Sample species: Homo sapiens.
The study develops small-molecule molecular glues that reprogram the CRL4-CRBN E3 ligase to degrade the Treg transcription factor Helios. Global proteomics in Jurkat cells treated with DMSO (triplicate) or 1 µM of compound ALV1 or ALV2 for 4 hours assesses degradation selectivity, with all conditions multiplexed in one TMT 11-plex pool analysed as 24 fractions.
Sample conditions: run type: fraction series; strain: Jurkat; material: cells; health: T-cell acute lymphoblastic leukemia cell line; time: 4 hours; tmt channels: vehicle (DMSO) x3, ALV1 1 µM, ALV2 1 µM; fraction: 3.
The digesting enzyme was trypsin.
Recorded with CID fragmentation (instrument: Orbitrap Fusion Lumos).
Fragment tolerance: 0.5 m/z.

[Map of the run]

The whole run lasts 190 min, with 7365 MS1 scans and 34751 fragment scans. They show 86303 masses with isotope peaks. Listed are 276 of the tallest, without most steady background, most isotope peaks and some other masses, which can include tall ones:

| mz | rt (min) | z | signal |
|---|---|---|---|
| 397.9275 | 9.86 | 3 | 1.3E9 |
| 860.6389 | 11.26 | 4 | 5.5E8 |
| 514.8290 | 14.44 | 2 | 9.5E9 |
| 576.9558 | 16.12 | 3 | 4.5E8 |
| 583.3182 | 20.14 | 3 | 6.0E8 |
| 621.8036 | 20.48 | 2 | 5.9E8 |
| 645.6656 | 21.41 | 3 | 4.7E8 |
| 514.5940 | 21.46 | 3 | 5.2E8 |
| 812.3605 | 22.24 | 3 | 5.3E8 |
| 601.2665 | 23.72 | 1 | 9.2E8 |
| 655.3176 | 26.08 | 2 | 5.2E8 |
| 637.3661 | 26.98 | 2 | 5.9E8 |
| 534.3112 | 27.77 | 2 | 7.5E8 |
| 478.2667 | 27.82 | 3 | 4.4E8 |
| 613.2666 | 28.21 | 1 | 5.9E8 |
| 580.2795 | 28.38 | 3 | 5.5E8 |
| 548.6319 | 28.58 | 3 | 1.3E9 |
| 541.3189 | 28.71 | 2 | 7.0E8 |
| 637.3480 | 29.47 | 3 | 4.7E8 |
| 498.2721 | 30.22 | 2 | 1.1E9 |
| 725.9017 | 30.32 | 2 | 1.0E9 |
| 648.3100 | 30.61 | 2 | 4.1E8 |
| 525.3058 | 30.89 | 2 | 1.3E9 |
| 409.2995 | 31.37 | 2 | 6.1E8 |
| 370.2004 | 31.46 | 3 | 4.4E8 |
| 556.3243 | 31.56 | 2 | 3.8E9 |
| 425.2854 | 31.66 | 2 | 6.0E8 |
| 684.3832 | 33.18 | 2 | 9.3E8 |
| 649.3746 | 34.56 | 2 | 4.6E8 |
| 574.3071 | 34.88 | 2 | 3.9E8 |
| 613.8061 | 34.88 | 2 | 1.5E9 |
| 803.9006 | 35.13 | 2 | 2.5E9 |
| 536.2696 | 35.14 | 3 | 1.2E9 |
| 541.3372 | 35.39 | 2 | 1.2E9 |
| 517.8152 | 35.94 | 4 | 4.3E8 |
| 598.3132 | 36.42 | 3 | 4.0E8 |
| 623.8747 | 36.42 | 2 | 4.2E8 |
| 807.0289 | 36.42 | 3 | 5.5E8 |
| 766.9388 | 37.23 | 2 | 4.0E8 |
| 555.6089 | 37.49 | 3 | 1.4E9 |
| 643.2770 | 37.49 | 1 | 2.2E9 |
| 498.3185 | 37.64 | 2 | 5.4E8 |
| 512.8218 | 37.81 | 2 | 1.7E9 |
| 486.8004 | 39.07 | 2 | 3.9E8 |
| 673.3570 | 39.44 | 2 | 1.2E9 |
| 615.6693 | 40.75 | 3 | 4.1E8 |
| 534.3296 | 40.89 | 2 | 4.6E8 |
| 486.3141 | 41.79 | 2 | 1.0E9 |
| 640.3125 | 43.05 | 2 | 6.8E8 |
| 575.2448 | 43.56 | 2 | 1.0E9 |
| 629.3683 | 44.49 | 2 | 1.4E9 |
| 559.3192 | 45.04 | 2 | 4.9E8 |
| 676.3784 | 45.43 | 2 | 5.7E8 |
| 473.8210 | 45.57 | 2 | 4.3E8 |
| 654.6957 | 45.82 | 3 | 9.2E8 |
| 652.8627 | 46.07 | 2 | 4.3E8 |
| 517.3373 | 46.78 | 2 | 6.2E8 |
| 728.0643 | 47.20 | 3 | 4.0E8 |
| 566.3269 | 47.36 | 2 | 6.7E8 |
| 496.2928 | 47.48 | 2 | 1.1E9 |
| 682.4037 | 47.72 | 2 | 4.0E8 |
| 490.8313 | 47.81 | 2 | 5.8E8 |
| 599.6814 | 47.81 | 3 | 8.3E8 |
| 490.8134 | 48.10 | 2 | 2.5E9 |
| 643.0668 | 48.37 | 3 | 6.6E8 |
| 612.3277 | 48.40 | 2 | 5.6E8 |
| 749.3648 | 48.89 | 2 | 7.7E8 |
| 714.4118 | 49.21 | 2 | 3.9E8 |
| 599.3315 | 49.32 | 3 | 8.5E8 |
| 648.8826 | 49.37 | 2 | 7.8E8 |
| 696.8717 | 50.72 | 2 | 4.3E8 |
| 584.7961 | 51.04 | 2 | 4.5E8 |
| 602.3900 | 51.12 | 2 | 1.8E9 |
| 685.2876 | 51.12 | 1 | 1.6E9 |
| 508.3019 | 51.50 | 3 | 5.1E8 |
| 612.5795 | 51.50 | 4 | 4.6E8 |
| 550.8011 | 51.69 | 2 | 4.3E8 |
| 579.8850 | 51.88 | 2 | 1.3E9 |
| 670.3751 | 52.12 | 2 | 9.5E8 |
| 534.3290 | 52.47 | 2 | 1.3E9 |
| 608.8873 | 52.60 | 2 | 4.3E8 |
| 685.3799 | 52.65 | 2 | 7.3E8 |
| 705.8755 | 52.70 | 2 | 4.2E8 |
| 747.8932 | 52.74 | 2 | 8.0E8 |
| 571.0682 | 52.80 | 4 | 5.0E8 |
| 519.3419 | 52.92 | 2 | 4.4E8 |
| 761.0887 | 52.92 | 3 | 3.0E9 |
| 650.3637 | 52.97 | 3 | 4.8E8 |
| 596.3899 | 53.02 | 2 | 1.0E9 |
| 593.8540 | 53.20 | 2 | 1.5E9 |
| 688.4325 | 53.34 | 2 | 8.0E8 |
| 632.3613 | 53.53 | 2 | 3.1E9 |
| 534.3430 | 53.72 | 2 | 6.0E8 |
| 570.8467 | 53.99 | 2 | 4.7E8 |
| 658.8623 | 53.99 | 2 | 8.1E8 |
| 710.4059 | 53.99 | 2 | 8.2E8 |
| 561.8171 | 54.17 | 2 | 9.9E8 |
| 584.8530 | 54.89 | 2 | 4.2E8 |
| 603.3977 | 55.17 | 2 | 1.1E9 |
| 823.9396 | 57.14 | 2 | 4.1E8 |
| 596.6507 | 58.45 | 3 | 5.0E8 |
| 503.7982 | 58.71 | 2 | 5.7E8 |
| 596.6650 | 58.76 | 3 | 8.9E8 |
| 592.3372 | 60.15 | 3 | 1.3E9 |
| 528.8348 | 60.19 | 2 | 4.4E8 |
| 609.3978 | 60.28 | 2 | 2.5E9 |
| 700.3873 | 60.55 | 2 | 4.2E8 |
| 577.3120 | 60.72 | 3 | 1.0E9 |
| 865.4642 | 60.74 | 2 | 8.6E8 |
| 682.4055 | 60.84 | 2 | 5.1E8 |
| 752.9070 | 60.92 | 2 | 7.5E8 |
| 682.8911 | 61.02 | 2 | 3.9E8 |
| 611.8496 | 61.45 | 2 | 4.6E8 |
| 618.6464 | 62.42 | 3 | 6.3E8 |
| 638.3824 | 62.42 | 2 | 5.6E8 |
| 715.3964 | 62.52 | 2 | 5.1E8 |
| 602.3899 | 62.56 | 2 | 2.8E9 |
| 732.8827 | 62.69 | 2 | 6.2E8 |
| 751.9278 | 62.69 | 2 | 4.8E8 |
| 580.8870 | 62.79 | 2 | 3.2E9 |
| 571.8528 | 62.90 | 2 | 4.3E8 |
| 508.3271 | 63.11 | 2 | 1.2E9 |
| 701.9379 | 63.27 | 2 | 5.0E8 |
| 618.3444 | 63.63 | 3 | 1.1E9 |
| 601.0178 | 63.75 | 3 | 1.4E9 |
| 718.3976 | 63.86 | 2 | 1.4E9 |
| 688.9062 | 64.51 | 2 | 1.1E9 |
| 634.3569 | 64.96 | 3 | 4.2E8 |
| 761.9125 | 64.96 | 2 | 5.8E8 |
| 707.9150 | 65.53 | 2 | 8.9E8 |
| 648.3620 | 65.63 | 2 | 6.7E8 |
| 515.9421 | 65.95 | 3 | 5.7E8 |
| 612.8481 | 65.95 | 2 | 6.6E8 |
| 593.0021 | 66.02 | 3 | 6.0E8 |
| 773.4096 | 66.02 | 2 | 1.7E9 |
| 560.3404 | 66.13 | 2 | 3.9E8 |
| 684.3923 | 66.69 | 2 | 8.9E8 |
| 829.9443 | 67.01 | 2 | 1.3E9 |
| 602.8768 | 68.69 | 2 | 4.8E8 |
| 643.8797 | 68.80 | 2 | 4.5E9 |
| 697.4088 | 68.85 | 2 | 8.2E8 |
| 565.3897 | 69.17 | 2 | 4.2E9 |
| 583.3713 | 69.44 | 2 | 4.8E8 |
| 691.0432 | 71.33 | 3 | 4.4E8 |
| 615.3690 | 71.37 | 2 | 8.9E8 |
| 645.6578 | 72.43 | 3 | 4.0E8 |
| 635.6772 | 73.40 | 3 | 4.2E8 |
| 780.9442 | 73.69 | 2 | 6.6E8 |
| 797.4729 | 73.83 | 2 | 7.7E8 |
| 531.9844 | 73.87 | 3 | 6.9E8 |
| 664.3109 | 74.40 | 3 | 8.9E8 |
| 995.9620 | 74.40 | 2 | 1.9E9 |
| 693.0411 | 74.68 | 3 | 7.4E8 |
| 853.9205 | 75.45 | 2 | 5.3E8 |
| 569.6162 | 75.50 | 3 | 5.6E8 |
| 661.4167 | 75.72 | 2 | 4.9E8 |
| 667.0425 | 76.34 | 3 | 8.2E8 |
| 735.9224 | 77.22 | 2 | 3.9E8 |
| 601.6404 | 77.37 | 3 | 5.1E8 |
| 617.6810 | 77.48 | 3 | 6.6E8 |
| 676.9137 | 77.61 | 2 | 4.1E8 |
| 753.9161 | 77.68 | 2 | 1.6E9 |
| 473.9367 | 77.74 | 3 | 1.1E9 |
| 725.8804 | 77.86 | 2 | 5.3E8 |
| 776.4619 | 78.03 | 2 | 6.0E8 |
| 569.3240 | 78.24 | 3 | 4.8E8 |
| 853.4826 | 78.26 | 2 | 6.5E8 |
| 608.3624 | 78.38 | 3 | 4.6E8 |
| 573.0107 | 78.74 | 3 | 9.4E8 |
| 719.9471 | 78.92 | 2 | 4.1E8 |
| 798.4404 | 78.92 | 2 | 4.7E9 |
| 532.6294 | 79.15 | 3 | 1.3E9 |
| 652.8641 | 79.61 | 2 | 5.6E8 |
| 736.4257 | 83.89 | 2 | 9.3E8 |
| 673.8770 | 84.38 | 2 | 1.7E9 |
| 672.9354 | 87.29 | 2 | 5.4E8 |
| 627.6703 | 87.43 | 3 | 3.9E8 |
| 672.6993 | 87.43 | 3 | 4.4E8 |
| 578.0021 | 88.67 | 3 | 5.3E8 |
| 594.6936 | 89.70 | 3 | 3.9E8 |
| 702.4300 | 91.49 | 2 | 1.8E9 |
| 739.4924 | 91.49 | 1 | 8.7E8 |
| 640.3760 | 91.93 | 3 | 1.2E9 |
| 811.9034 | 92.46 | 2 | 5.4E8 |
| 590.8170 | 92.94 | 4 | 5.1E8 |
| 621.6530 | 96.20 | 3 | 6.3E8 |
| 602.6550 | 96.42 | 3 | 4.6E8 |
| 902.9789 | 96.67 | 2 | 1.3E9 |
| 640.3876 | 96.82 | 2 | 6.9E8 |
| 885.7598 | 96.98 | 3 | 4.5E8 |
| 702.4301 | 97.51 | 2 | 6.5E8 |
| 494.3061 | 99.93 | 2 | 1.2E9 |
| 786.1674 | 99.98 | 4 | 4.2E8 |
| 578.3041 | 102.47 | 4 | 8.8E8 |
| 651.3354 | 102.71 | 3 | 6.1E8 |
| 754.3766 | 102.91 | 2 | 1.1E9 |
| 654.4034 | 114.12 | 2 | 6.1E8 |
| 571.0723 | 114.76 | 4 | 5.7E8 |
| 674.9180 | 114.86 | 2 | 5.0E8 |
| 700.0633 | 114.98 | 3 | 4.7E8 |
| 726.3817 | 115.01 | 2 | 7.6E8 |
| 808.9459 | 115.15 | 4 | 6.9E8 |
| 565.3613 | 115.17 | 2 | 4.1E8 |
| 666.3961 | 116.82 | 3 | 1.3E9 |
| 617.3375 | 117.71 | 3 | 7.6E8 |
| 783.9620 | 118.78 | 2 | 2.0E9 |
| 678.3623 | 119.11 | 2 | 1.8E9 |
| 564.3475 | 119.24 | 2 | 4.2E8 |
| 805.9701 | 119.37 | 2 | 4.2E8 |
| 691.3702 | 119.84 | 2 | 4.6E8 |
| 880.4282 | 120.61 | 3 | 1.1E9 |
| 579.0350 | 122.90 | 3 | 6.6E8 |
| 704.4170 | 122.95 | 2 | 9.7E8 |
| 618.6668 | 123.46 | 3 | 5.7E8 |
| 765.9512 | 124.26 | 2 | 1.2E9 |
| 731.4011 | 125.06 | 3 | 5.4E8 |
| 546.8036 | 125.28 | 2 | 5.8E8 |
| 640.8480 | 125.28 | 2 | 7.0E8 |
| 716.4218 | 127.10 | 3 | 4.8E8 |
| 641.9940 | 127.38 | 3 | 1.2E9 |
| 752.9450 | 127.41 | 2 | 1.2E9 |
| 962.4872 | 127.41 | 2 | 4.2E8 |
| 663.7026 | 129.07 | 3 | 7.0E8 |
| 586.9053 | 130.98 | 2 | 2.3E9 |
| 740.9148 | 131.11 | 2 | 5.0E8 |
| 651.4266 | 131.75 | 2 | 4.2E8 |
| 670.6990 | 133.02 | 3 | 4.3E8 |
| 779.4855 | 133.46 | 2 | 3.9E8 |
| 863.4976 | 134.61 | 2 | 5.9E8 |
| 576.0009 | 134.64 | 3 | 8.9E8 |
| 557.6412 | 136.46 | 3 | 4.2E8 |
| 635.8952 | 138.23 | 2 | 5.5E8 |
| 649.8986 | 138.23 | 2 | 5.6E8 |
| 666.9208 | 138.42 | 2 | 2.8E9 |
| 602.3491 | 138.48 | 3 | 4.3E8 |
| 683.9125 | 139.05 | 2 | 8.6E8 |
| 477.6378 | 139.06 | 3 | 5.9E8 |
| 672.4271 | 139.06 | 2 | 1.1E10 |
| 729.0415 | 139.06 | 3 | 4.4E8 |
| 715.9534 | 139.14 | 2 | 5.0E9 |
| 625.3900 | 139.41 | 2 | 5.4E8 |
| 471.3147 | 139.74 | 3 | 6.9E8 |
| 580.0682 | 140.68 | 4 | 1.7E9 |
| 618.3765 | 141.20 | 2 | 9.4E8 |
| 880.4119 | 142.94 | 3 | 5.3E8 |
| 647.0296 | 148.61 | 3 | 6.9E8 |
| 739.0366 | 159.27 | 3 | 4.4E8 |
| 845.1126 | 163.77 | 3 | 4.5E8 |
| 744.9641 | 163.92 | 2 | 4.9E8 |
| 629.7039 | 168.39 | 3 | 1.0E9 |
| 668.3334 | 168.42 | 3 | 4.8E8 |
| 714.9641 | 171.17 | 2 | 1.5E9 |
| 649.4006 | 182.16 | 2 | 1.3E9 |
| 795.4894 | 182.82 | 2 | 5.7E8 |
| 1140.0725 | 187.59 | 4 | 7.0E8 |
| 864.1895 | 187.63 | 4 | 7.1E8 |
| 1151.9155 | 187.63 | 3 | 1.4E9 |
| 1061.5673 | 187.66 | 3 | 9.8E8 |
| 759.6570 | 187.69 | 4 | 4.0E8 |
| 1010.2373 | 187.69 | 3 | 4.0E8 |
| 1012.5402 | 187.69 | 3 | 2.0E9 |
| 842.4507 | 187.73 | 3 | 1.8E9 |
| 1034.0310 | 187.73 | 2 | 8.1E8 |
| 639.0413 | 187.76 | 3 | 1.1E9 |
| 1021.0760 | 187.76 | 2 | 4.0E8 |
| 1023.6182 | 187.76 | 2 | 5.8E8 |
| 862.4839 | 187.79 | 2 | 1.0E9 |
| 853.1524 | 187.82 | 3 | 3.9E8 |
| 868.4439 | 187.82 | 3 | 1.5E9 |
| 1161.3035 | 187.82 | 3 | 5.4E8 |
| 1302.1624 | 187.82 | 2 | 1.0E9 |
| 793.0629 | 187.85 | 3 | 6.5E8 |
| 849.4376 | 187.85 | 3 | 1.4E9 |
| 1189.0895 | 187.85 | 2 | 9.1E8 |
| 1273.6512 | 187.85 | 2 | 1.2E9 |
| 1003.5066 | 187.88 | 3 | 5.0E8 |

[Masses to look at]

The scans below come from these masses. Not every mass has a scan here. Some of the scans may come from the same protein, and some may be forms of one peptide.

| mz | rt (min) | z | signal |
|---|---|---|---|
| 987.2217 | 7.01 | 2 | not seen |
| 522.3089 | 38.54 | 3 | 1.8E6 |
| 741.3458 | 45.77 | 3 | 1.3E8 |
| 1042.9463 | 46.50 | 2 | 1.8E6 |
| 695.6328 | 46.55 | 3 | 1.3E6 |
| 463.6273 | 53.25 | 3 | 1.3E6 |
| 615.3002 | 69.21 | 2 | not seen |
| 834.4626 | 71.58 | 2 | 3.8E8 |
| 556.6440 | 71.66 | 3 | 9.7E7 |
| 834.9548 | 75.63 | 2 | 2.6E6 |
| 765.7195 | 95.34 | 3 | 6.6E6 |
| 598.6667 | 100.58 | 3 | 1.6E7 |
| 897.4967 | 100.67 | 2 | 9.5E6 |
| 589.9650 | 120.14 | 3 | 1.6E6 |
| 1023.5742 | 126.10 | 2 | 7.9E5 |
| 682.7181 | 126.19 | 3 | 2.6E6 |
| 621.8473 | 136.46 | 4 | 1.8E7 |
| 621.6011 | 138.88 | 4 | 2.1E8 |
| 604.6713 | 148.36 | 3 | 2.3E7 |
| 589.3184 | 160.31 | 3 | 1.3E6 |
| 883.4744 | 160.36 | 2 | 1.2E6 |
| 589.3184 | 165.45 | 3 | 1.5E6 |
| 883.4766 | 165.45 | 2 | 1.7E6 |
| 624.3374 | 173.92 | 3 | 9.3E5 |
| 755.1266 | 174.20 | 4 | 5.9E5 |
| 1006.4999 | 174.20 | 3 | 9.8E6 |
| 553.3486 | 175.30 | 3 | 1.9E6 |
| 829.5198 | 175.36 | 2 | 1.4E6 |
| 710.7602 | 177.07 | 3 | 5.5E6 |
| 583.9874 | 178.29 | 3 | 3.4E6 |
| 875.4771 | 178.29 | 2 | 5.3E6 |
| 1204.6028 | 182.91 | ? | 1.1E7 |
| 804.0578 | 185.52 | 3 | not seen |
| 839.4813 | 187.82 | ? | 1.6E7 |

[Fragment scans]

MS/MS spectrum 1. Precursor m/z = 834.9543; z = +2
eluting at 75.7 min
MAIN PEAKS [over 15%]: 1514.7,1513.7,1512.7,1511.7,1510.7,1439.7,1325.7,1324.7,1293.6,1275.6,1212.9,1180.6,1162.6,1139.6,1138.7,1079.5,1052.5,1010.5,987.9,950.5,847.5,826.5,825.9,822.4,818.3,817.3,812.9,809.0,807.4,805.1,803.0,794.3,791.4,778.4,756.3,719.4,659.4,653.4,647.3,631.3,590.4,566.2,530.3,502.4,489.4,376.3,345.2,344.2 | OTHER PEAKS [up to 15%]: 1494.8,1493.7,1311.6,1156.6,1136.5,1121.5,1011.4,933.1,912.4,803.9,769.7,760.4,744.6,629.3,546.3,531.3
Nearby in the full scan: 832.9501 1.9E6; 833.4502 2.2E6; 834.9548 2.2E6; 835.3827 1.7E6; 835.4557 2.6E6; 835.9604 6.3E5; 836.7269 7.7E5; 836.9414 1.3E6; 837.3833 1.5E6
Likeliest peptide: (tmt)-N(deam)WQYQETIK(tmt)
Conf.: 0.75
Also possible: (tmt)-NWQ(deam)YQETIK(tmt) (prob. 0.25)
Same sequence; the site is what is uncertain.
Source protein: 26S proteasome non-ATPase regulatory subunit 6 (PSMD6, Q15008)
Annotated peaks under the best match: y1 376.3, y2 489.4, y3 590.4, y4 719.4, y5 847.5, y6 1010.5, y7 1138.7, y8 1324.7, b1 345.2, b2 531.3, b3 659.4, b4 822.4, b5 950.5, b6 1079.5, b7 1180.6, b8 1293.6, b7-H2O 1162.6, b8-H2O 1275.6, a3 631.3, precursor-H2O++ 825.9, y6 13C 1011.4

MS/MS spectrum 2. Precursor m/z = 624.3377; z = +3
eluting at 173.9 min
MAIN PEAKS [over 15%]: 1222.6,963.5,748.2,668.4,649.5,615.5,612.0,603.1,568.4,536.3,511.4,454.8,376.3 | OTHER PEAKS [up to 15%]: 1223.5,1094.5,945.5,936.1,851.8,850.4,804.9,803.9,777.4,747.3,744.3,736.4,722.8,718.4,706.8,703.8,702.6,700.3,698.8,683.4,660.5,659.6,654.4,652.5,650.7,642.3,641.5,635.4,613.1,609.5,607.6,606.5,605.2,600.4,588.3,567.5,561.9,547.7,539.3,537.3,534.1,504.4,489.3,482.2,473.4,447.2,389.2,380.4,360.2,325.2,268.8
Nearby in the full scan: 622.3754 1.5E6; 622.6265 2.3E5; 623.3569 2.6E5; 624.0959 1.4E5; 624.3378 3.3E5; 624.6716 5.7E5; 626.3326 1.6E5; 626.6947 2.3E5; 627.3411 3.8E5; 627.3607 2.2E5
Likeliest peptide: YTISSALNLMQIC(cam)K(tmt)
Conf.: 0.99
Source protein: Ribonuclease P protein subunit p30 (RPP30, P78346)
Annotated peaks: y1 376.3, y2 536.3, y2++ 268.8, y3 649.5, y3++ 325.2, y4 777.4, y4++ 389.2, y5++ 454.8, y6++ 511.4, y7++ 568.4, y11++ 747.3, y12++ 803.9, b7 736.4, b8 850.4, b9 963.5, b9++ 482.2, b10 1094.5, b10++ 547.7, b11 1222.6, b11++ 612.0, b12++ 668.4, b13++ 748.2, b4-H2O 447.2, b6-H2O 605.2, b7-H2O 718.4, b9-H2O 945.5, b9-H2O++ 473.4, b11-H2O++ 603.1, b12-H2O++ 659.6, y2 13C 537.3, y3 13C 650.7, b11 13C 1223.5

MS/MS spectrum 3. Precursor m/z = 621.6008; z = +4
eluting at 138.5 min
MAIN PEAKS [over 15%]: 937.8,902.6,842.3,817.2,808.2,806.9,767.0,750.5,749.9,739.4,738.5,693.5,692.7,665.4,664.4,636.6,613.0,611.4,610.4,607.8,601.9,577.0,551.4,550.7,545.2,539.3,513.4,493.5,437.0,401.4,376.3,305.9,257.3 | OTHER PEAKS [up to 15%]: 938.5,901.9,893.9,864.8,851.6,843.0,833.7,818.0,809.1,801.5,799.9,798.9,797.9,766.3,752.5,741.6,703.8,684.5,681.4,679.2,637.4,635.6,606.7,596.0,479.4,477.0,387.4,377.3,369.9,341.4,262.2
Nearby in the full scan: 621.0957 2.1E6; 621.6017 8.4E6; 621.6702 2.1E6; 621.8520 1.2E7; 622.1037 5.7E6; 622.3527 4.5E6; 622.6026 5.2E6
Likeliest peptide: (tmt)-GTYIHALDNGLFTLGAPHK(tmt)
Conf.: 0.99
Source protein: Protein FRG1 (FRG1, Q14331)
Annotated peaks: y1 376.3, y2 513.4, y2++ 257.3, y3 610.4, y3++ 305.9, y4 681.4, y4++ 341.4, y5 738.5, y5++ 369.9, y6 851.6, y7++ 477.0, y10++ 635.6, y12++ 749.9, y13++ 806.9, y14++ 842.3, b3 551.4, b4 664.4, b5 801.5, b5++ 401.4, b6++ 437.0, b7++ 493.5, b9++ 607.8, b10++ 636.6, b12++ 766.3, b13++ 817.2, b16++ 937.8, y11++ or b11++ 692.7, y1 13C 377.3, y3 13C 611.4, b4 13C 665.4, y5 13C 739.4

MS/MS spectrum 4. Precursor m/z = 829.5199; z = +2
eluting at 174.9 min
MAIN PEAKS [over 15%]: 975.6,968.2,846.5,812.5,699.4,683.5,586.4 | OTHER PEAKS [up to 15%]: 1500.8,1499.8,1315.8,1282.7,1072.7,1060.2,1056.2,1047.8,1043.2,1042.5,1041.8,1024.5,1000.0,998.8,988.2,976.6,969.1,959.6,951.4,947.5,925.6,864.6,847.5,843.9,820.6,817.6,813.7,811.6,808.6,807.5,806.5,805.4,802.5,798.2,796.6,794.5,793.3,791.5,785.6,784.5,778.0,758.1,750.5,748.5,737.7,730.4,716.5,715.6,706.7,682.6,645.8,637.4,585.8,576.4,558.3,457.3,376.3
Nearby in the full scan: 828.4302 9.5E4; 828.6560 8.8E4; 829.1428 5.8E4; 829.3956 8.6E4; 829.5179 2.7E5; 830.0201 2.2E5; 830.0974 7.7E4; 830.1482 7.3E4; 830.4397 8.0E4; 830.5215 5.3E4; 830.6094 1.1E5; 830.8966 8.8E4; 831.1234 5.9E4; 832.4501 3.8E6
Likeliest peptide: (tmt)-LNEILYPPLK(tmt)
Conf.: 0.99
Source protein: 1-phosphatidylinositol 4,5-bisphosphate phosphodiesterase beta-1 (PLCB1, Q9NQ66)
Annotated peaks: y1 376.3, y4 683.5, y5 846.5, y6 959.6, y7 1072.7, y9 1315.8, b2 457.3, b4 699.4, b5 812.5, b6 975.6, b9 1282.7, b4-NH3 682.6, a3 558.3, a5 784.5, a6 947.5, b3 or y3 586.4, precursor-H2O++ 820.6, b5 13C 813.7, y5 13C 847.5, b6 13C 976.6

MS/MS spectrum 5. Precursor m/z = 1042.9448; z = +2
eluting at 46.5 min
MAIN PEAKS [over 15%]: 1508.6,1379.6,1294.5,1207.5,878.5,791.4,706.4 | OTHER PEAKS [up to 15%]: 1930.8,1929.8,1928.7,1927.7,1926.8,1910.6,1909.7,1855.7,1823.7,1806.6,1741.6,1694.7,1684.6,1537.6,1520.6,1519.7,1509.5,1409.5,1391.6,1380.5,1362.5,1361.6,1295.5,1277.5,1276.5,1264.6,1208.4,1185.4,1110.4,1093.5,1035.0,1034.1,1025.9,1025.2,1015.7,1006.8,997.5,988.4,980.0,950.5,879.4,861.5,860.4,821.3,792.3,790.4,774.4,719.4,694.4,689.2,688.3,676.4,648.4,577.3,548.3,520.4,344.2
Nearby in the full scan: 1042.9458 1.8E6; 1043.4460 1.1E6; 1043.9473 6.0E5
Likeliest peptide: (tmt)-NGFQDSPC(cam)EDEWESR
Conf.: 0.99
Source protein: WAS/WASL-interacting protein family member 1 (WIPF1, O43516)
Annotated peaks: y4 577.3, y5 706.4, y6 821.3, y7 950.5, y8 1110.4, y9 1207.5, y10 1294.5, y11 1409.5, y12 1537.6, y13 1684.6, y14 1741.6, b1 344.2, b3 548.3, b4 676.4, b5 791.4, b6 878.5, b9 1264.6, b10 1379.6, b11 1508.6, b12 1694.7, b13 1823.7, b14 1910.6, y5-H2O 688.3, y8-NH3 1093.5, y10-H2O 1276.5, y11-H2O 1391.6, y12-NH3 1520.6, b5-NH3 774.4, b6-H2O 860.4, b10-H2O 1361.6, b10-NH3 1362.5, a3 520.4, a4 648.4, precursor-H2O++ 1034.1, y5-H2O 13C 689.2, b5 13C 792.3, b6 13C 879.4, y9 13C 1208.4, y10 13C 1295.5, b10 13C 1380.5, b11 13C 1509.5

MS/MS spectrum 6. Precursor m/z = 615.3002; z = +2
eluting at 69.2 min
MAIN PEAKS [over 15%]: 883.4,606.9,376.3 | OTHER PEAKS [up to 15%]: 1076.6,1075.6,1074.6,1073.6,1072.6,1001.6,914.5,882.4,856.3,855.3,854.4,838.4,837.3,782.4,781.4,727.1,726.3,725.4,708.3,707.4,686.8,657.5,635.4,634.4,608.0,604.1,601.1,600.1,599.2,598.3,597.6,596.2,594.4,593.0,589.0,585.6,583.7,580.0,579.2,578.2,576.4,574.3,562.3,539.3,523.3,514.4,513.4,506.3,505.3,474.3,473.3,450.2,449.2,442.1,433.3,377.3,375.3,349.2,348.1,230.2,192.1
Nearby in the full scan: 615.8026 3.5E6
Likeliest peptide: no peptide assigned

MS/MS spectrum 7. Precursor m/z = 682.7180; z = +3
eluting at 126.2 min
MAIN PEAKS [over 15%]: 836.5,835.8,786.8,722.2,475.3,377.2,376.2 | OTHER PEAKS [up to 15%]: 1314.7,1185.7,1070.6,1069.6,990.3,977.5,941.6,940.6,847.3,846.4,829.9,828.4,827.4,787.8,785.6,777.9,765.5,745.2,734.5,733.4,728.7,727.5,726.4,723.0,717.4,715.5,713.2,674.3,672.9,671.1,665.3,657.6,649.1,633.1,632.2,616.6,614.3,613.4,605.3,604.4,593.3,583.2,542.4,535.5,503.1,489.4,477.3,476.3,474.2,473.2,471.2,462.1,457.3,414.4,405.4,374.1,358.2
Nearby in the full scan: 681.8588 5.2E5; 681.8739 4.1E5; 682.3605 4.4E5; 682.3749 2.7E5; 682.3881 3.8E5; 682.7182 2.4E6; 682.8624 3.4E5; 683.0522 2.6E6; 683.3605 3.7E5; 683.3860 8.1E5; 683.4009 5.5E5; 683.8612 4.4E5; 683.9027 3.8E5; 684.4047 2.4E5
Likeliest peptide: (tmt)-QLAALTLEDEEEVK(tmt)
Conf.: 0.99
Source protein: 1-phosphatidylinositol 4,5-bisphosphate phosphodiesterase beta-1 (PLCB1, Q9NQ66)
Annotated peaks: y1 376.2, y2 475.3, y3 604.4, y4 733.4, y6 977.5, y10++ 717.4, b1 358.2, b2 471.2, b3 542.4, b4 613.4, b5 726.4, b7 940.6, b8 1069.6, b8++ 535.5, b10++ 657.6, b11++ 722.2, b12++ 786.8, y4-H2O 715.5, b7-H2O++ 462.1, b13++ or y13-H2O++ 835.8, y1 13C 377.2, y2 13C 476.3, b4 13C 614.3, b5 13C 727.5, y4 13C 734.5

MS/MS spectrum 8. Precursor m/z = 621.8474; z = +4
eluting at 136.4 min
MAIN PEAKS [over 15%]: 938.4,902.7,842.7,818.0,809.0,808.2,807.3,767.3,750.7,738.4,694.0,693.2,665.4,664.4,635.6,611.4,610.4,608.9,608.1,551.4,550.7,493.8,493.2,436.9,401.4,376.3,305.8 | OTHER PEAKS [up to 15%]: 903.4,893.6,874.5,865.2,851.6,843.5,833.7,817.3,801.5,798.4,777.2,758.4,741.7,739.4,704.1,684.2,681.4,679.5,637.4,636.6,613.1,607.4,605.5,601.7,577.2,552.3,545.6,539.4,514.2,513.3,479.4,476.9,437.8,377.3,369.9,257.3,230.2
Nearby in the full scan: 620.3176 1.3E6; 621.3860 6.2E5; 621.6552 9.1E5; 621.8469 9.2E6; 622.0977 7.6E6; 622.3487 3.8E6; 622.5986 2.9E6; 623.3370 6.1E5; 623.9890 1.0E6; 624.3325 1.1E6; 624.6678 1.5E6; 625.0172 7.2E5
Compared with scan 3, the neutral mass is about 0.99 Da heavier. Recurring here: that scan's y4, y5, y5++, y6, y7++, y10++, y13++ and y14++.
Likeliest peptide: (tmt)-GTYIHALDN(deam)GLFTLGAPHK(tmt)
Conf.: 0.85
Source protein: Protein FRG1 (FRG1, Q14331)
Annotated peaks: y1 376.3, y2 513.3, y2++ 257.3, y3 610.4, y3++ 305.8, y4 681.4, y5 738.4, y5++ 369.9, y6 851.6, y7++ 476.9, y10++ 635.6, y12++ 750.7, y13++ 807.3, y14++ 842.7, b3 551.4, b4 664.4, b5 801.5, b5++ 401.4, b6++ 436.9, b7++ 493.2, b8++ 550.7, b12++ 767.3, b13++ 817.3, b15++ 902.7, b16++ 938.4, b9++ or y15+++ 608.1, y11++ or b11++ 693.2, y1 13C 377.3, b3 13C 552.3, y3 13C 611.4, b4 13C 665.4, y5 13C 739.4

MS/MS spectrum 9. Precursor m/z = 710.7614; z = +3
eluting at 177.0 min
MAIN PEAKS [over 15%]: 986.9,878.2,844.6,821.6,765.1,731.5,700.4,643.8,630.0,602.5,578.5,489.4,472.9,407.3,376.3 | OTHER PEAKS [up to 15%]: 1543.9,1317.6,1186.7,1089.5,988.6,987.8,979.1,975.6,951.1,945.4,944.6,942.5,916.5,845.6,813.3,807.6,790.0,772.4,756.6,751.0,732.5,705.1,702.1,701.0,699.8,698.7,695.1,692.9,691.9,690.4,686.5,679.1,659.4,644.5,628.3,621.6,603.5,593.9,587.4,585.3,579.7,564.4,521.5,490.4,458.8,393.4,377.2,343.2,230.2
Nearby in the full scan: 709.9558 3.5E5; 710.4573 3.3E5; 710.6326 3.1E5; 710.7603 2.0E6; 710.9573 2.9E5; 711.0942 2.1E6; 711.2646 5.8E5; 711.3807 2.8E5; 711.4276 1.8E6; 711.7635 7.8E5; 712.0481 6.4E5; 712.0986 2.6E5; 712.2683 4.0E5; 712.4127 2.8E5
Likeliest peptide: (tmt)-K(tmt)PEMPNMLEILK(tmt)
Conf.: 0.99
Source protein: Mitochondrial fission regulator 1 (MTFR1, Q15390)
Annotated peaks: y1 376.3, y2 489.4, y3 602.5, y4 731.5, y5 844.6, y6 975.6, y7 1089.5, y8 1186.7, y8++ 593.9, y9 1317.6, y9++ 659.4, y11 1543.9, y11++ 772.4, b1 587.4, b3++ 407.3, b4 944.6, b4++ 472.9, b5++ 521.5, b6++ 578.5, b7++ 643.8, b8++ 700.4, b9++ 765.1, b10++ 821.6, b11++ 878.2, y1 13C 377.2, y2 13C 490.4, y3 13C 603.5, y4 13C 732.5, y5 13C 845.6, b4 13C 945.4

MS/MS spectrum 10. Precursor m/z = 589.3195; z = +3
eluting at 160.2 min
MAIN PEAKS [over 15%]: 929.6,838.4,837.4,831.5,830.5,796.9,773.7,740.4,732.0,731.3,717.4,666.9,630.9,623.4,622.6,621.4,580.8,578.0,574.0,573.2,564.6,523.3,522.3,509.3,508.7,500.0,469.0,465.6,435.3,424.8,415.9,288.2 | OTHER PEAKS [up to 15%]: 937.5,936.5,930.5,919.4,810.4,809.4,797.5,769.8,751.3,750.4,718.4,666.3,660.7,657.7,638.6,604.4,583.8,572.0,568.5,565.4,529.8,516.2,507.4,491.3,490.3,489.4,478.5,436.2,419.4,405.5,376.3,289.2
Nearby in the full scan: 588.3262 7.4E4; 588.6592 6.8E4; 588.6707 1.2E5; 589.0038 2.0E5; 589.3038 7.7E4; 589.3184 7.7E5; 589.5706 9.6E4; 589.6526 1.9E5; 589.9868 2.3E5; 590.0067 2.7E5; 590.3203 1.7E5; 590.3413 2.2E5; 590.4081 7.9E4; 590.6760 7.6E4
Likeliest peptide: (tmt)-QMDIIVSEVSM(ox)IR
Conf.: 0.99
Source protein: DNA-directed RNA polymerase II subunit RPB2 (POLR2B, P30876)
Annotated peaks: y2 288.2, y3 435.3, y4 522.3, y5 621.4, y6 750.4, y7 837.4, y7++ 419.4, y8 936.5, y8++ 469.0, b2 489.4, b4 717.4, b5 830.5, b6 929.6, b6++ 465.6, b12++ 796.9, y8-NH3 919.4, b7-H2O++ 500.0, b8-H2O++ 564.6, y4 13C 523.3, b4 13C 718.4, b6 13C 930.5

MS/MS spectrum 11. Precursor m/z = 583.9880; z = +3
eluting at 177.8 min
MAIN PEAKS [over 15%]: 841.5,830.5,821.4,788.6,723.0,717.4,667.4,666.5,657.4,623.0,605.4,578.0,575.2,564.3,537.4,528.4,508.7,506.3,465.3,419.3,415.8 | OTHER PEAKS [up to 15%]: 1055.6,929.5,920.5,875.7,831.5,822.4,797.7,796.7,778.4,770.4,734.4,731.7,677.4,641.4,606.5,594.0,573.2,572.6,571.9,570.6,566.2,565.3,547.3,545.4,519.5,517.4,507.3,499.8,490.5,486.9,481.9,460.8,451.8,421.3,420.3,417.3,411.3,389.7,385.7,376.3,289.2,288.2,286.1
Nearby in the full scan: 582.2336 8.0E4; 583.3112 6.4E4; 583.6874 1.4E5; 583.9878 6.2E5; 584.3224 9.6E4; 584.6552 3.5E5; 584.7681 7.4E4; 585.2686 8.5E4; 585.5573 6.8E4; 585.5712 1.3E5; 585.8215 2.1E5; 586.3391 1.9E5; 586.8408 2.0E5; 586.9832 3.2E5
Relative to scan 10, this peptide measures about 15.99 Da lighter. Shared peaks include that scan's b4, b5, b6, b6++ and y2. Shifted by that mass, divided by the ion's charge: scan 10's b12++ to 788.6, y3 to 419.3, y4 to 506.3, y5 to 605.4, y6 to 734.4.
Likeliest peptide: (tmt)-QMDIIVSEVSMIR
Conf.: 0.99
Source protein: DNA-directed RNA polymerase II subunit RPB2 (POLR2B, P30876)
Annotated peaks: y2 288.2, y3 419.3, y4 506.3, y5 605.4, y6 734.4, y7 821.4, y7++ 411.3, y8 920.5, y8++ 460.8, y9++ 517.4, b4 717.4, b5 830.5, b6 929.5, b6++ 465.3, b8++ 573.2, b9++ 623.0, b10++ 666.5, b11++ 731.7, b12++ 788.6, y8-H2O++ 451.8, b7-H2O++ 499.8, b8-H2O++ 564.3, b10-H2O++ 657.4, b11-H2O++ 723.0, precursor-H2O+++ 578.0, y3 13C 420.3, y4 13C 507.3, y5 13C 606.5, y7 13C 822.4, b5 13C 831.5

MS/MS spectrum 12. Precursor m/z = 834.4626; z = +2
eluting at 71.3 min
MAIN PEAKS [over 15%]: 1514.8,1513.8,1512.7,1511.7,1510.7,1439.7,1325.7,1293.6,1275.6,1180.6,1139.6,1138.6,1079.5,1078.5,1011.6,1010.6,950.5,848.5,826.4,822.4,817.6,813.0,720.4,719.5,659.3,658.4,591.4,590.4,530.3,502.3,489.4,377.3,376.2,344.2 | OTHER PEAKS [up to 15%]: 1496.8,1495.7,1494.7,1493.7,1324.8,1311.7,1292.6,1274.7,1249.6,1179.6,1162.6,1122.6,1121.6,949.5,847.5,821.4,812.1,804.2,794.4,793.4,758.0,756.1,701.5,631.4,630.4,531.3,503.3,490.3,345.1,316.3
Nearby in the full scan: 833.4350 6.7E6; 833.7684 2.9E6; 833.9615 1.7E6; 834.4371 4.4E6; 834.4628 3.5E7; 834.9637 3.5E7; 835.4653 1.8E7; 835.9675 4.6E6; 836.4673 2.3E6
Likeliest peptide: (tmt)-NWQYQETIK(tmt)
Conf.: 0.99
Source protein: 26S proteasome non-ATPase regulatory subunit 6 (PSMD6, Q15008)
Annotated peaks: y1 376.2, y2 489.4, y3 590.4, y4 719.5, y5 847.5, y6 1010.6, y7 1138.6, y8 1324.8, b1 344.2, b2 530.3, b3 658.4, b4 821.4, b5 949.5, b6 1078.5, b7 1179.6, b8 1292.6, y4-H2O 701.5, y7-NH3 1121.6, b7-NH3 1162.6, b8-H2O 1274.7, b8-NH3 1275.6, a1 316.3, a2 502.3, a3 630.4, a4 793.4, precursor-NH3++ 826.4, y1 13C 377.3, y2 13C 490.3

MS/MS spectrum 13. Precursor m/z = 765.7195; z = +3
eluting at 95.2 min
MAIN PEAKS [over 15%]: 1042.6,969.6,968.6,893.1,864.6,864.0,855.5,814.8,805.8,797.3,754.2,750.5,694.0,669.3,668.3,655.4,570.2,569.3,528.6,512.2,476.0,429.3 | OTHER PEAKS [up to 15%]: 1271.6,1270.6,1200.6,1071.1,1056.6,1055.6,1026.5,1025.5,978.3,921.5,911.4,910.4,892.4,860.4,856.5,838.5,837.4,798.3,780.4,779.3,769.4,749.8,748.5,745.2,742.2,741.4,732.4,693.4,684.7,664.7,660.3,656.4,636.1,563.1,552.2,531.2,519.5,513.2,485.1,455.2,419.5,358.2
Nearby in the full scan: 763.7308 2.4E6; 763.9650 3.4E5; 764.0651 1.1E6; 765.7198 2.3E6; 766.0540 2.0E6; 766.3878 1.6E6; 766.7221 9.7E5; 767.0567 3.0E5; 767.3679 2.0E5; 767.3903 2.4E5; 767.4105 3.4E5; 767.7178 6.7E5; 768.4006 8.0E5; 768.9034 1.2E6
Likeliest peptide: (tmt)-QAPELSLSSQDLEVGGNQGH
Conf.: 0.99
Source protein: Isoform DFF35 of DNA fragmentation factor subunit alpha (DFFA, O00273-2)
Annotated peaks: y4 455.2, y5 512.2, y6 569.3, y7 668.3, y8 797.3, y9 910.4, y10 1025.5, b1 358.2, b2 429.3, b6 855.5, b7 968.6, b8 1055.6, b10 1270.6, b10++ 636.1, b11++ 693.4, b13++ 814.8, b14++ 864.0, b16++ 921.5, b17++ 978.3, y6-NH3 552.2, y8-H2O 779.3, b6-H2O 837.4, b4 or y13-H2O++ 655.4, y6 13C 570.2, y7 13C 669.3, y8 13C 798.3, b6 13C 856.5

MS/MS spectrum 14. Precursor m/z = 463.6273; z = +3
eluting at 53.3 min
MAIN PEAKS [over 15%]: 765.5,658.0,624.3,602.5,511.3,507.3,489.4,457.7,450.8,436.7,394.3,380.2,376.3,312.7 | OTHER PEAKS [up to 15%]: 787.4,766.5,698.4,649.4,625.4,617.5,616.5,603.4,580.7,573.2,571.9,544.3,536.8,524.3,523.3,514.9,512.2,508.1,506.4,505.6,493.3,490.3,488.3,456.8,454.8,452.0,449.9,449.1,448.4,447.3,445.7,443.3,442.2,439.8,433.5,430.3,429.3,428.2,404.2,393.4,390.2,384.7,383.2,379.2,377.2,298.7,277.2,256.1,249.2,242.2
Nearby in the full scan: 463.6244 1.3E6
Likeliest peptide: (tmt)-SGHLYIIK(tmt)
Conf.: 0.99
Source protein: Transient receptor potential cation channel subfamily M member 7 (TRPM7, Q96QT4)
Annotated peaks: y1 376.3, y2 489.4, y3 602.5, y4 765.5, y4++ 383.2, y5++ 439.8, y7++ 536.8, b3 511.3, b3++ 256.1, b4 624.3, b4++ 312.7, b5 787.4, b5++ 394.3, b6++ 450.8, b7++ 507.3, b3-H2O 493.3, precursor-H2O+++ 457.7, y1 13C 377.2, y2 13C 490.3, b3 13C 512.2, y3 13C 603.4, b4 13C 625.4, y4 13C 766.5

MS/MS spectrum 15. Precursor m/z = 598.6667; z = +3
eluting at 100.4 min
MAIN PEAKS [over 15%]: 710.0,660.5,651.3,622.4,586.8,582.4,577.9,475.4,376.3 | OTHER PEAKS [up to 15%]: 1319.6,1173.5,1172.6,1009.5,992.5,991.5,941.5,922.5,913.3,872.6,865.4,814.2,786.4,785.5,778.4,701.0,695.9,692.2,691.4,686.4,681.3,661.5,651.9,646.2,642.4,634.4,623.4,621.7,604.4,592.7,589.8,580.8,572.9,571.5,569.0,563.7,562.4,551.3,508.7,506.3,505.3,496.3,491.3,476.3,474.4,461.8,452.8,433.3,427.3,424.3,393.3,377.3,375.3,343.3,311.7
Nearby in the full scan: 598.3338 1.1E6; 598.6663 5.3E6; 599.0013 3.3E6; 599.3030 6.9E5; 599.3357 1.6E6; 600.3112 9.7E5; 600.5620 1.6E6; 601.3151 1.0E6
Likeliest peptide: (tmt)-IYQGSSGSYFVK(tmt)
Conf.: 0.99
Source protein: Phosphatidylinositol 4-kinase type 2-alpha (PI4K2A, Q9BTU6)
Annotated peaks: y1 376.3, y2 475.4, y3 622.4, y3++ 311.7, y4 785.5, y4++ 393.3, y5 872.6, y7++ 508.7, y9++ 580.8, b1 343.3, b3 634.4, b4 691.4, b5 778.4, b6 865.4, b6++ 433.3, b7 922.5, b7++ 461.8, b8 1009.5, b8++ 505.3, b9 1172.6, b9++ 586.8, b10 1319.6, b10++ 660.5, b11++ 710.0, b6-H2O++ 424.3, b7-H2O++ 452.8, b8-H2O 991.5, b8-H2O++ 496.3, b9-H2O++ 577.9, b10-H2O++ 651.3, b11-H2O++ 701.0, y1 13C 377.3, y2 13C 476.3, y3 13C 623.4, y4 13C 786.4, b9 13C 1173.5

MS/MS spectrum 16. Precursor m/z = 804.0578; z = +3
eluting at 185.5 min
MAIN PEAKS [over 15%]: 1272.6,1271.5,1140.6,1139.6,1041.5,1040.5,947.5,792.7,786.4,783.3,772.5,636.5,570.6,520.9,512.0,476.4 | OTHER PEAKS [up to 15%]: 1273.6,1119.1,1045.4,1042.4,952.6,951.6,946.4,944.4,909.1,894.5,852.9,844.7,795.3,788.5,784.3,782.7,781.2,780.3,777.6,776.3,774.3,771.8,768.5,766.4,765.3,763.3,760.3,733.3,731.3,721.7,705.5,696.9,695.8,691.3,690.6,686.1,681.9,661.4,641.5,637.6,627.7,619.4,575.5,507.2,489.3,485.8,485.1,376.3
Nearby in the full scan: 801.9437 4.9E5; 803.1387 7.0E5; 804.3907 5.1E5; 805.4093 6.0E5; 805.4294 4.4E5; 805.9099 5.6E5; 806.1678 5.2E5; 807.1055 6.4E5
Likeliest peptide: (tmt)-VFNDYTAVPDLYFENAM(ox)R
Conf.: 0.99
Source protein: Endothelin-converting enzyme 1 (ECE1, P42892)
Annotated peaks: y4 507.2, y6 783.3, y7 946.4, y10 1271.5, y10++ 636.5, y11++ 686.1, y12++ 721.7, y13++ 771.8, b2 476.4, b4 705.5, b7 1040.5, b8 1139.6, b8++ 570.6, b11++ 733.3, b16++ 1045.4, y4-H2O 489.3, y6-H2O 765.3, b6-H2O 951.6, b14++ or b6-NH3 952.6, y6 13C 784.3, y10 13C 1272.6

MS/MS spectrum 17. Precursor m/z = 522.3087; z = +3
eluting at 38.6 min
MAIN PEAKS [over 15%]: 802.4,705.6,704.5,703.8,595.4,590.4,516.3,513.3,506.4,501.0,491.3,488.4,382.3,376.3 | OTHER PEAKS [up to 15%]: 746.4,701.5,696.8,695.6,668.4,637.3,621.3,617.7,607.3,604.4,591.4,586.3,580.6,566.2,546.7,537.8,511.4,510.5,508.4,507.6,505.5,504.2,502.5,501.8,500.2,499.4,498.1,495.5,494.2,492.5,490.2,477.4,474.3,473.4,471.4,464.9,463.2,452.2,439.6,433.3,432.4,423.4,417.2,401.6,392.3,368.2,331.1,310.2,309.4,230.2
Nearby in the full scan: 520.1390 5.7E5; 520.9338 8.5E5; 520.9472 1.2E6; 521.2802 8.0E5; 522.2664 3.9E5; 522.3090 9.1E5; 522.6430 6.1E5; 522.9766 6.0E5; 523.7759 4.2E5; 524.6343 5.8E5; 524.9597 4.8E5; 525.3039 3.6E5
Likeliest peptide: (tmt)-TYLRPDVDK(tmt)
Conf.: 0.99
Source protein: Double C2-like domain-containing protein alpha (DOC2A, Q14183) (or a close relative)
Annotated peaks: y1 376.3, y2 491.3, y3 590.4, y5 802.4, b1 331.1, b2 494.2, b3 607.3, b4++ 382.3, b6++ 488.4, b7++ 537.8, b8++ 595.4, b4-NH3 746.4, precursor-H2O+++ 516.3, y2 13C 492.5, y3 13C 591.4

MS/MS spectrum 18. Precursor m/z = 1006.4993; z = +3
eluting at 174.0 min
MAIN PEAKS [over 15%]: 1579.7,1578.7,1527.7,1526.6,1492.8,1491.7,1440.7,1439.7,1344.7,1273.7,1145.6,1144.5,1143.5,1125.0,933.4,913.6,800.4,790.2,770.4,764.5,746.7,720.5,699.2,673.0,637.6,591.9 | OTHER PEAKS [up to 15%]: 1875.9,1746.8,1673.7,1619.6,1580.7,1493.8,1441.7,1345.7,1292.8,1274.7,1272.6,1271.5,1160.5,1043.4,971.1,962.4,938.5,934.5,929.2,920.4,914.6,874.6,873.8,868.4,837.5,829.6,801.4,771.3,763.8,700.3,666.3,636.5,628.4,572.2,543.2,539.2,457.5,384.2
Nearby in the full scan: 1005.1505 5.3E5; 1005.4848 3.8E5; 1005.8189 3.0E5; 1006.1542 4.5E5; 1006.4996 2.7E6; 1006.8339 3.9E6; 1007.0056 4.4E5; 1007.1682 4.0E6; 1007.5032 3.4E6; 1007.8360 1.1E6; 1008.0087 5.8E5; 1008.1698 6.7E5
Likeliest peptide: (tmt)-QGQSGIISC(cam)IAFSPAQPLYAC(cam)GSYGR
Conf.: 0.99
Source protein: Telomerase Cajal body protein 1 (WRAP53, Q9BUR4)
Annotated peaks: y5 539.2, y6 699.2, y7 770.4, y8 933.4, y10 1143.5, y10++ 572.2, y11 1271.5, y11++ 636.5, y13 1439.7, y13++ 720.5, y14 1526.6, y14++ 763.8, y15 1673.7, y15++ 837.5, b3 543.2, b6 800.4, b7 913.6, b7++ 457.5, b9 1160.5, b10 1273.7, b11 1344.7, b11++ 673.0, b12 1491.7, b13 1578.7, b13++ 790.2, b15 1746.8, b15++ 873.8, b16++ 938.5, b18++ 1043.4, b19++ 1125.0, y17-H2O++ 920.4, b14-H2O++ 829.6, b16-H2O++ or y17++ 929.2, y6 13C 700.3, y7 13C 771.3, b6 13C 801.4, b7 13C 914.6, y8 13C 934.5, y10 13C 1144.5, y11 13C 1272.6, b10 13C 1274.7, b11 13C 1345.7, b12 13C 1492.8, y14 13C 1527.7

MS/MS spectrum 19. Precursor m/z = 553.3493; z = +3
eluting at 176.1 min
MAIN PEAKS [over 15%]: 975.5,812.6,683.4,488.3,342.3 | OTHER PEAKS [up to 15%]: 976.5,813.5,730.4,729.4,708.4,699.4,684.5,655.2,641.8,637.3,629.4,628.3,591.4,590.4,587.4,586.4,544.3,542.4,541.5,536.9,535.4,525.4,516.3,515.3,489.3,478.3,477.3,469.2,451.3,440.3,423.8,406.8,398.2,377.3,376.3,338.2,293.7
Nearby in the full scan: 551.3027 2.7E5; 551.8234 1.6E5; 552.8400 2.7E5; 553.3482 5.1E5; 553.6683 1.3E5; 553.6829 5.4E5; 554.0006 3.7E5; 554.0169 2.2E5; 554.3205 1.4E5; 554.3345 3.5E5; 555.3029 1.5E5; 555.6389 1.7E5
Same neutral mass as scan 4, in a different charge state. Shared peaks include that scan's b5, b6, y1 and y4.
Likeliest peptide: (tmt)-LNEILYPPLK(tmt)
Conf.: 0.99
Source protein: 1-phosphatidylinositol 4,5-bisphosphate phosphodiesterase beta-1 (PLCB1, Q9NQ66)
Annotated peaks: y1 376.3, y3 586.4, y4 683.4, y4++ 342.3, y5++ 423.8, b5 812.6, b5++ 406.8, b6 975.5, b6++ 488.3, b2-NH3 440.3, b7++ or y7++ 536.9, y1 13C 377.3, y3 13C 587.4, y4 13C 684.5, b5 13C 813.5, b6 13C 976.5

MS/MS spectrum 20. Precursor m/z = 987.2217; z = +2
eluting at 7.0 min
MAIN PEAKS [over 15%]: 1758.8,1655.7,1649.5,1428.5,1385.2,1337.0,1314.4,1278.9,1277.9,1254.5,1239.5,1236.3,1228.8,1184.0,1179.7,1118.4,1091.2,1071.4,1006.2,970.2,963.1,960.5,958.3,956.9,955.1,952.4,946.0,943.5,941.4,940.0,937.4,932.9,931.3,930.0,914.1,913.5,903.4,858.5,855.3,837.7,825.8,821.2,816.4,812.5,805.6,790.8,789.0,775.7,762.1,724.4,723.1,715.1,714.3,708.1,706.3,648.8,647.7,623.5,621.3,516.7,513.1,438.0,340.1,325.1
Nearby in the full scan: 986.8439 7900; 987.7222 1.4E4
Likeliest peptide: not identified

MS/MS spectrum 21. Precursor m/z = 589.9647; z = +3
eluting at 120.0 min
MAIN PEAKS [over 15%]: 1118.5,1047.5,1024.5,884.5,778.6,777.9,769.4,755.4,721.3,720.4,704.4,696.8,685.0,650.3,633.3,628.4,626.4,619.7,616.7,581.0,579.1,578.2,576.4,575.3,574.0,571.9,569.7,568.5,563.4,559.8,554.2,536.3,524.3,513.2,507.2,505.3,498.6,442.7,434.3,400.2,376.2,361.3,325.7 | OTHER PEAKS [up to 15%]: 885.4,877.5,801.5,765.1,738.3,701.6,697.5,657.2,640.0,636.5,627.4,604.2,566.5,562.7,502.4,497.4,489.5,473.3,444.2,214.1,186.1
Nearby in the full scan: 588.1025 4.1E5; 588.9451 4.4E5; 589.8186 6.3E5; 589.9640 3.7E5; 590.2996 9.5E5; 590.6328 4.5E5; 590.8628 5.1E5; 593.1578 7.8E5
Likeliest peptide: NVDAILEEYANC(cam)K(tmt)
Conf.: 0.99
Source protein: Mortality factor 4-like protein 2 (MORF4L2, Q15014)
Annotated peaks: y1 376.2, y2 536.3, y3 650.3, y3++ 325.7, y4 721.3, y4++ 361.3, y6++ 507.2, y7++ 571.9, y8++ 628.4, y9++ 685.0, y10++ 720.4, y11++ 777.9, b2 214.1, b4 400.2, b5 513.2, b6 626.4, b7 755.4, b8++ 442.7, b9 1047.5, b9++ 524.3, b10 1118.5, b10++ 559.8, b12++ 696.8, y3-NH3 633.3, y4-NH3 704.4, a2 186.1, y5 or b8 884.5, b6 13C 627.4

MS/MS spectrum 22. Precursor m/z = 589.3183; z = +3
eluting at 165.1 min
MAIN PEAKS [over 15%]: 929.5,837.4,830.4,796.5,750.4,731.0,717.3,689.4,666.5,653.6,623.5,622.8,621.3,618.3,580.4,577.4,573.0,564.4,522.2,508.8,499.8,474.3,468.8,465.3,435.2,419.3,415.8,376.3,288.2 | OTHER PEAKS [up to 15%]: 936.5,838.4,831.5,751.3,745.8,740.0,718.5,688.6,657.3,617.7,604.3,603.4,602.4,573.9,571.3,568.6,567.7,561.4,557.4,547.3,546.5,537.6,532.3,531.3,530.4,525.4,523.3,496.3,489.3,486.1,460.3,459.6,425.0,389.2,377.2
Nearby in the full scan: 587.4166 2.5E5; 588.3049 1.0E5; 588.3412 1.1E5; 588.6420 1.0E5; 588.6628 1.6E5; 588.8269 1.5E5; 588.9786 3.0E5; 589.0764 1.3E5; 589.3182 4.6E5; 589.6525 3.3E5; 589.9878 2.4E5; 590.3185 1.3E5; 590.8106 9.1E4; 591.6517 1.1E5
Same precursor as scan 10, but 5 min later. The peaks in common include scan 10's y3, y4, y5, y6, y7, y7++, y8 and y8++.
Likeliest peptide: (tmt)-QMDIIVSEVSM(ox)IR
Conf.: 0.99
Source protein: DNA-directed RNA polymerase II subunit RPB2 (POLR2B, P30876)
Annotated peaks: y2 288.2, y3 435.2, y4 522.2, y5 621.3, y6 750.4, y7 837.4, y7++ 419.3, y8 936.5, y8++ 468.8, y9++ 525.4, b2 489.3, b4 717.3, b5 830.4, b6 929.5, b6++ 465.3, b7++ 508.8, b9++ 622.8, b10++ 666.5, b11++ 740.0, b12++ 796.5, b7-H2O++ 499.8, b8-H2O++ 564.4, b10-H2O++ 657.3, b11-H2O++ 731.0, a4 689.4, y4 13C 523.3, b4 13C 718.5, y6 13C 751.3, b5 13C 831.5, y7 13C 838.4

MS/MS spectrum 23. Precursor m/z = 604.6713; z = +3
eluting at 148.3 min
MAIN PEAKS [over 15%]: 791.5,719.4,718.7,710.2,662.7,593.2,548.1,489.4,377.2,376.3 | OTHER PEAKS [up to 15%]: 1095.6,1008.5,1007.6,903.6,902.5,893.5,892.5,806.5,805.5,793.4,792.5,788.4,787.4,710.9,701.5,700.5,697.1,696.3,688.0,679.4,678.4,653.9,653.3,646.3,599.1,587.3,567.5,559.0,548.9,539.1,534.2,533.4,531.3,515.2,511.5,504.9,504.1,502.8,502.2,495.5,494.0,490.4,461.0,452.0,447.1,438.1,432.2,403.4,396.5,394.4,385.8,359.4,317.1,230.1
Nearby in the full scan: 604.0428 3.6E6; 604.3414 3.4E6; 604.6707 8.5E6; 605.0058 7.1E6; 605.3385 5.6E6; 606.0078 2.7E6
Likeliest peptide: (tmt)-VAMFLTDSNN(deam)IK(tmt)
Conf.: 0.80
Also possible: (tmt)-VAMFLTDSN(deam)NIK(tmt) (prob. 0.10)
Same sequence; the site is what is uncertain.
Source protein: Lysine--tRNA ligase (KARS1, Q15046)
Annotated peaks under the best match: y1 376.3, y2 489.4, y5 805.5, y5++ 403.4, y7++ 511.5, b3 531.3, b4 678.4, b5 791.5, b5++ 396.5, b6 892.5, b6++ 447.1, b7 1007.6, b8++ 548.1, b10++ 662.7, y3-NH3 587.3, y5-H2O 787.4, y6-H2O 902.5, b6-H2O++ 438.1, b11-H2O++ 710.2, y1 13C 377.2, y2 13C 490.4

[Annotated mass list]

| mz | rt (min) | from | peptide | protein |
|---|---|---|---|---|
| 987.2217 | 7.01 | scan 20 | unassigned | - |
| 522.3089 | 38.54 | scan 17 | (tmt)-TYLRPDVDK(tmt) | DOC2A (or a close relative) |
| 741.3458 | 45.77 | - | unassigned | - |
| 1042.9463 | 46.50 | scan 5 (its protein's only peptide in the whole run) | (tmt)-NGFQDSPC(cam)EDEWESR | WIPF1 (rests on one peptide) |
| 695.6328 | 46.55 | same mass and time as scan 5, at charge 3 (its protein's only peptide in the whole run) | (tmt)-NGFQDSPC(cam)EDEWESR | WIPF1 (rests on one peptide) |
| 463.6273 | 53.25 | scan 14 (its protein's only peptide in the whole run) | (tmt)-SGHLYIIK(tmt) | TRPM7 (rests on one peptide) |
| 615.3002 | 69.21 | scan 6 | unassigned | - |
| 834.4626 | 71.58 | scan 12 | (tmt)-NWQYQETIK(tmt) | PSMD6 |
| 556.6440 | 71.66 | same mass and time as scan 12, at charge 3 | (tmt)-NWQYQETIK(tmt) | PSMD6 |
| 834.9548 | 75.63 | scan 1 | (tmt)-N(deam)WQYQETIK(tmt) (site uncertain) | PSMD6 |
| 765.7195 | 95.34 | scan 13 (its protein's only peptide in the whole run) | (tmt)-QAPELSLSSQDLEVGGNQGH | DFFA (rests on one peptide) |
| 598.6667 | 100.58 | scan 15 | (tmt)-IYQGSSGSYFVK(tmt) | PI4K2A |
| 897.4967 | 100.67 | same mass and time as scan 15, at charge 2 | (tmt)-IYQGSSGSYFVK(tmt) | PI4K2A |
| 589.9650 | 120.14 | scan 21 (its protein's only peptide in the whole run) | NVDAILEEYANC(cam)K(tmt) | MORF4L2 (rests on one peptide) |
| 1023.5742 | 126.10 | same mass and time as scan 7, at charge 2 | (tmt)-QLAALTLEDEEEVK(tmt) | PLCB1 |
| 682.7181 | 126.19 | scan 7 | (tmt)-QLAALTLEDEEEVK(tmt) | PLCB1 |
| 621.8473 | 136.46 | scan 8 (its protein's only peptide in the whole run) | (tmt)-GTYIHALDN(deam)GLFTLGAPHK(tmt) | FRG1 (rests on one peptide) |
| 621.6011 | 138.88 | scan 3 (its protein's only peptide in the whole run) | (tmt)-GTYIHALDNGLFTLGAPHK(tmt) | FRG1 (rests on one peptide) |
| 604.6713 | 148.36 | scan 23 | (tmt)-VAMFLTDSNN(deam)IK(tmt) (site uncertain) | KARS1 |
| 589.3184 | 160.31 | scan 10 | (tmt)-QMDIIVSEVSM(ox)IR | POLR2B |
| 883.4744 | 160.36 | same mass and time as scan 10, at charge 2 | (tmt)-QMDIIVSEVSM(ox)IR | POLR2B |
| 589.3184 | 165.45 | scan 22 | (tmt)-QMDIIVSEVSM(ox)IR | POLR2B |
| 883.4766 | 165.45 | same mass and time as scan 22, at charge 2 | (tmt)-QMDIIVSEVSM(ox)IR | POLR2B |
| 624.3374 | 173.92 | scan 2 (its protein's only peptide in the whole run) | YTISSALNLMQIC(cam)K(tmt) | RPP30 (rests on one peptide) |
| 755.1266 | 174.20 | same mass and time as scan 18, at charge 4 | (tmt)-QGQSGIISC(cam)IAFSPAQPLYAC(cam)GSYGR | WRAP53 |
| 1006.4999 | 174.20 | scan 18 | (tmt)-QGQSGIISC(cam)IAFSPAQPLYAC(cam)GSYGR | WRAP53 |
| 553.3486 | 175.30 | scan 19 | (tmt)-LNEILYPPLK(tmt) | PLCB1 |
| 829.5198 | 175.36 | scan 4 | (tmt)-LNEILYPPLK(tmt) | PLCB1 |
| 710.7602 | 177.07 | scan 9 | (tmt)-K(tmt)PEMPNMLEILK(tmt) | MTFR1 |
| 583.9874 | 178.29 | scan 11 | (tmt)-QMDIIVSEVSMIR | POLR2B |
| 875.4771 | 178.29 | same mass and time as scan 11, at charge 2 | (tmt)-QMDIIVSEVSMIR | POLR2B |
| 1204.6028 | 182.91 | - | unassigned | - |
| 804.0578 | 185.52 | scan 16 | (tmt)-VFNDYTAVPDLYFENAM(ox)R | ECE1 |
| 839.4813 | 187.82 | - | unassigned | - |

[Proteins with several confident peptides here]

- Scans 4, 7 and 19: 2 peptides of 1-phosphatidylinositol 4,5-bisphosphate phosphodiesterase beta-1 (PLCB1, Q9NQ66). These scans cover residues 258-267 and 826-839 of its 1216 residues.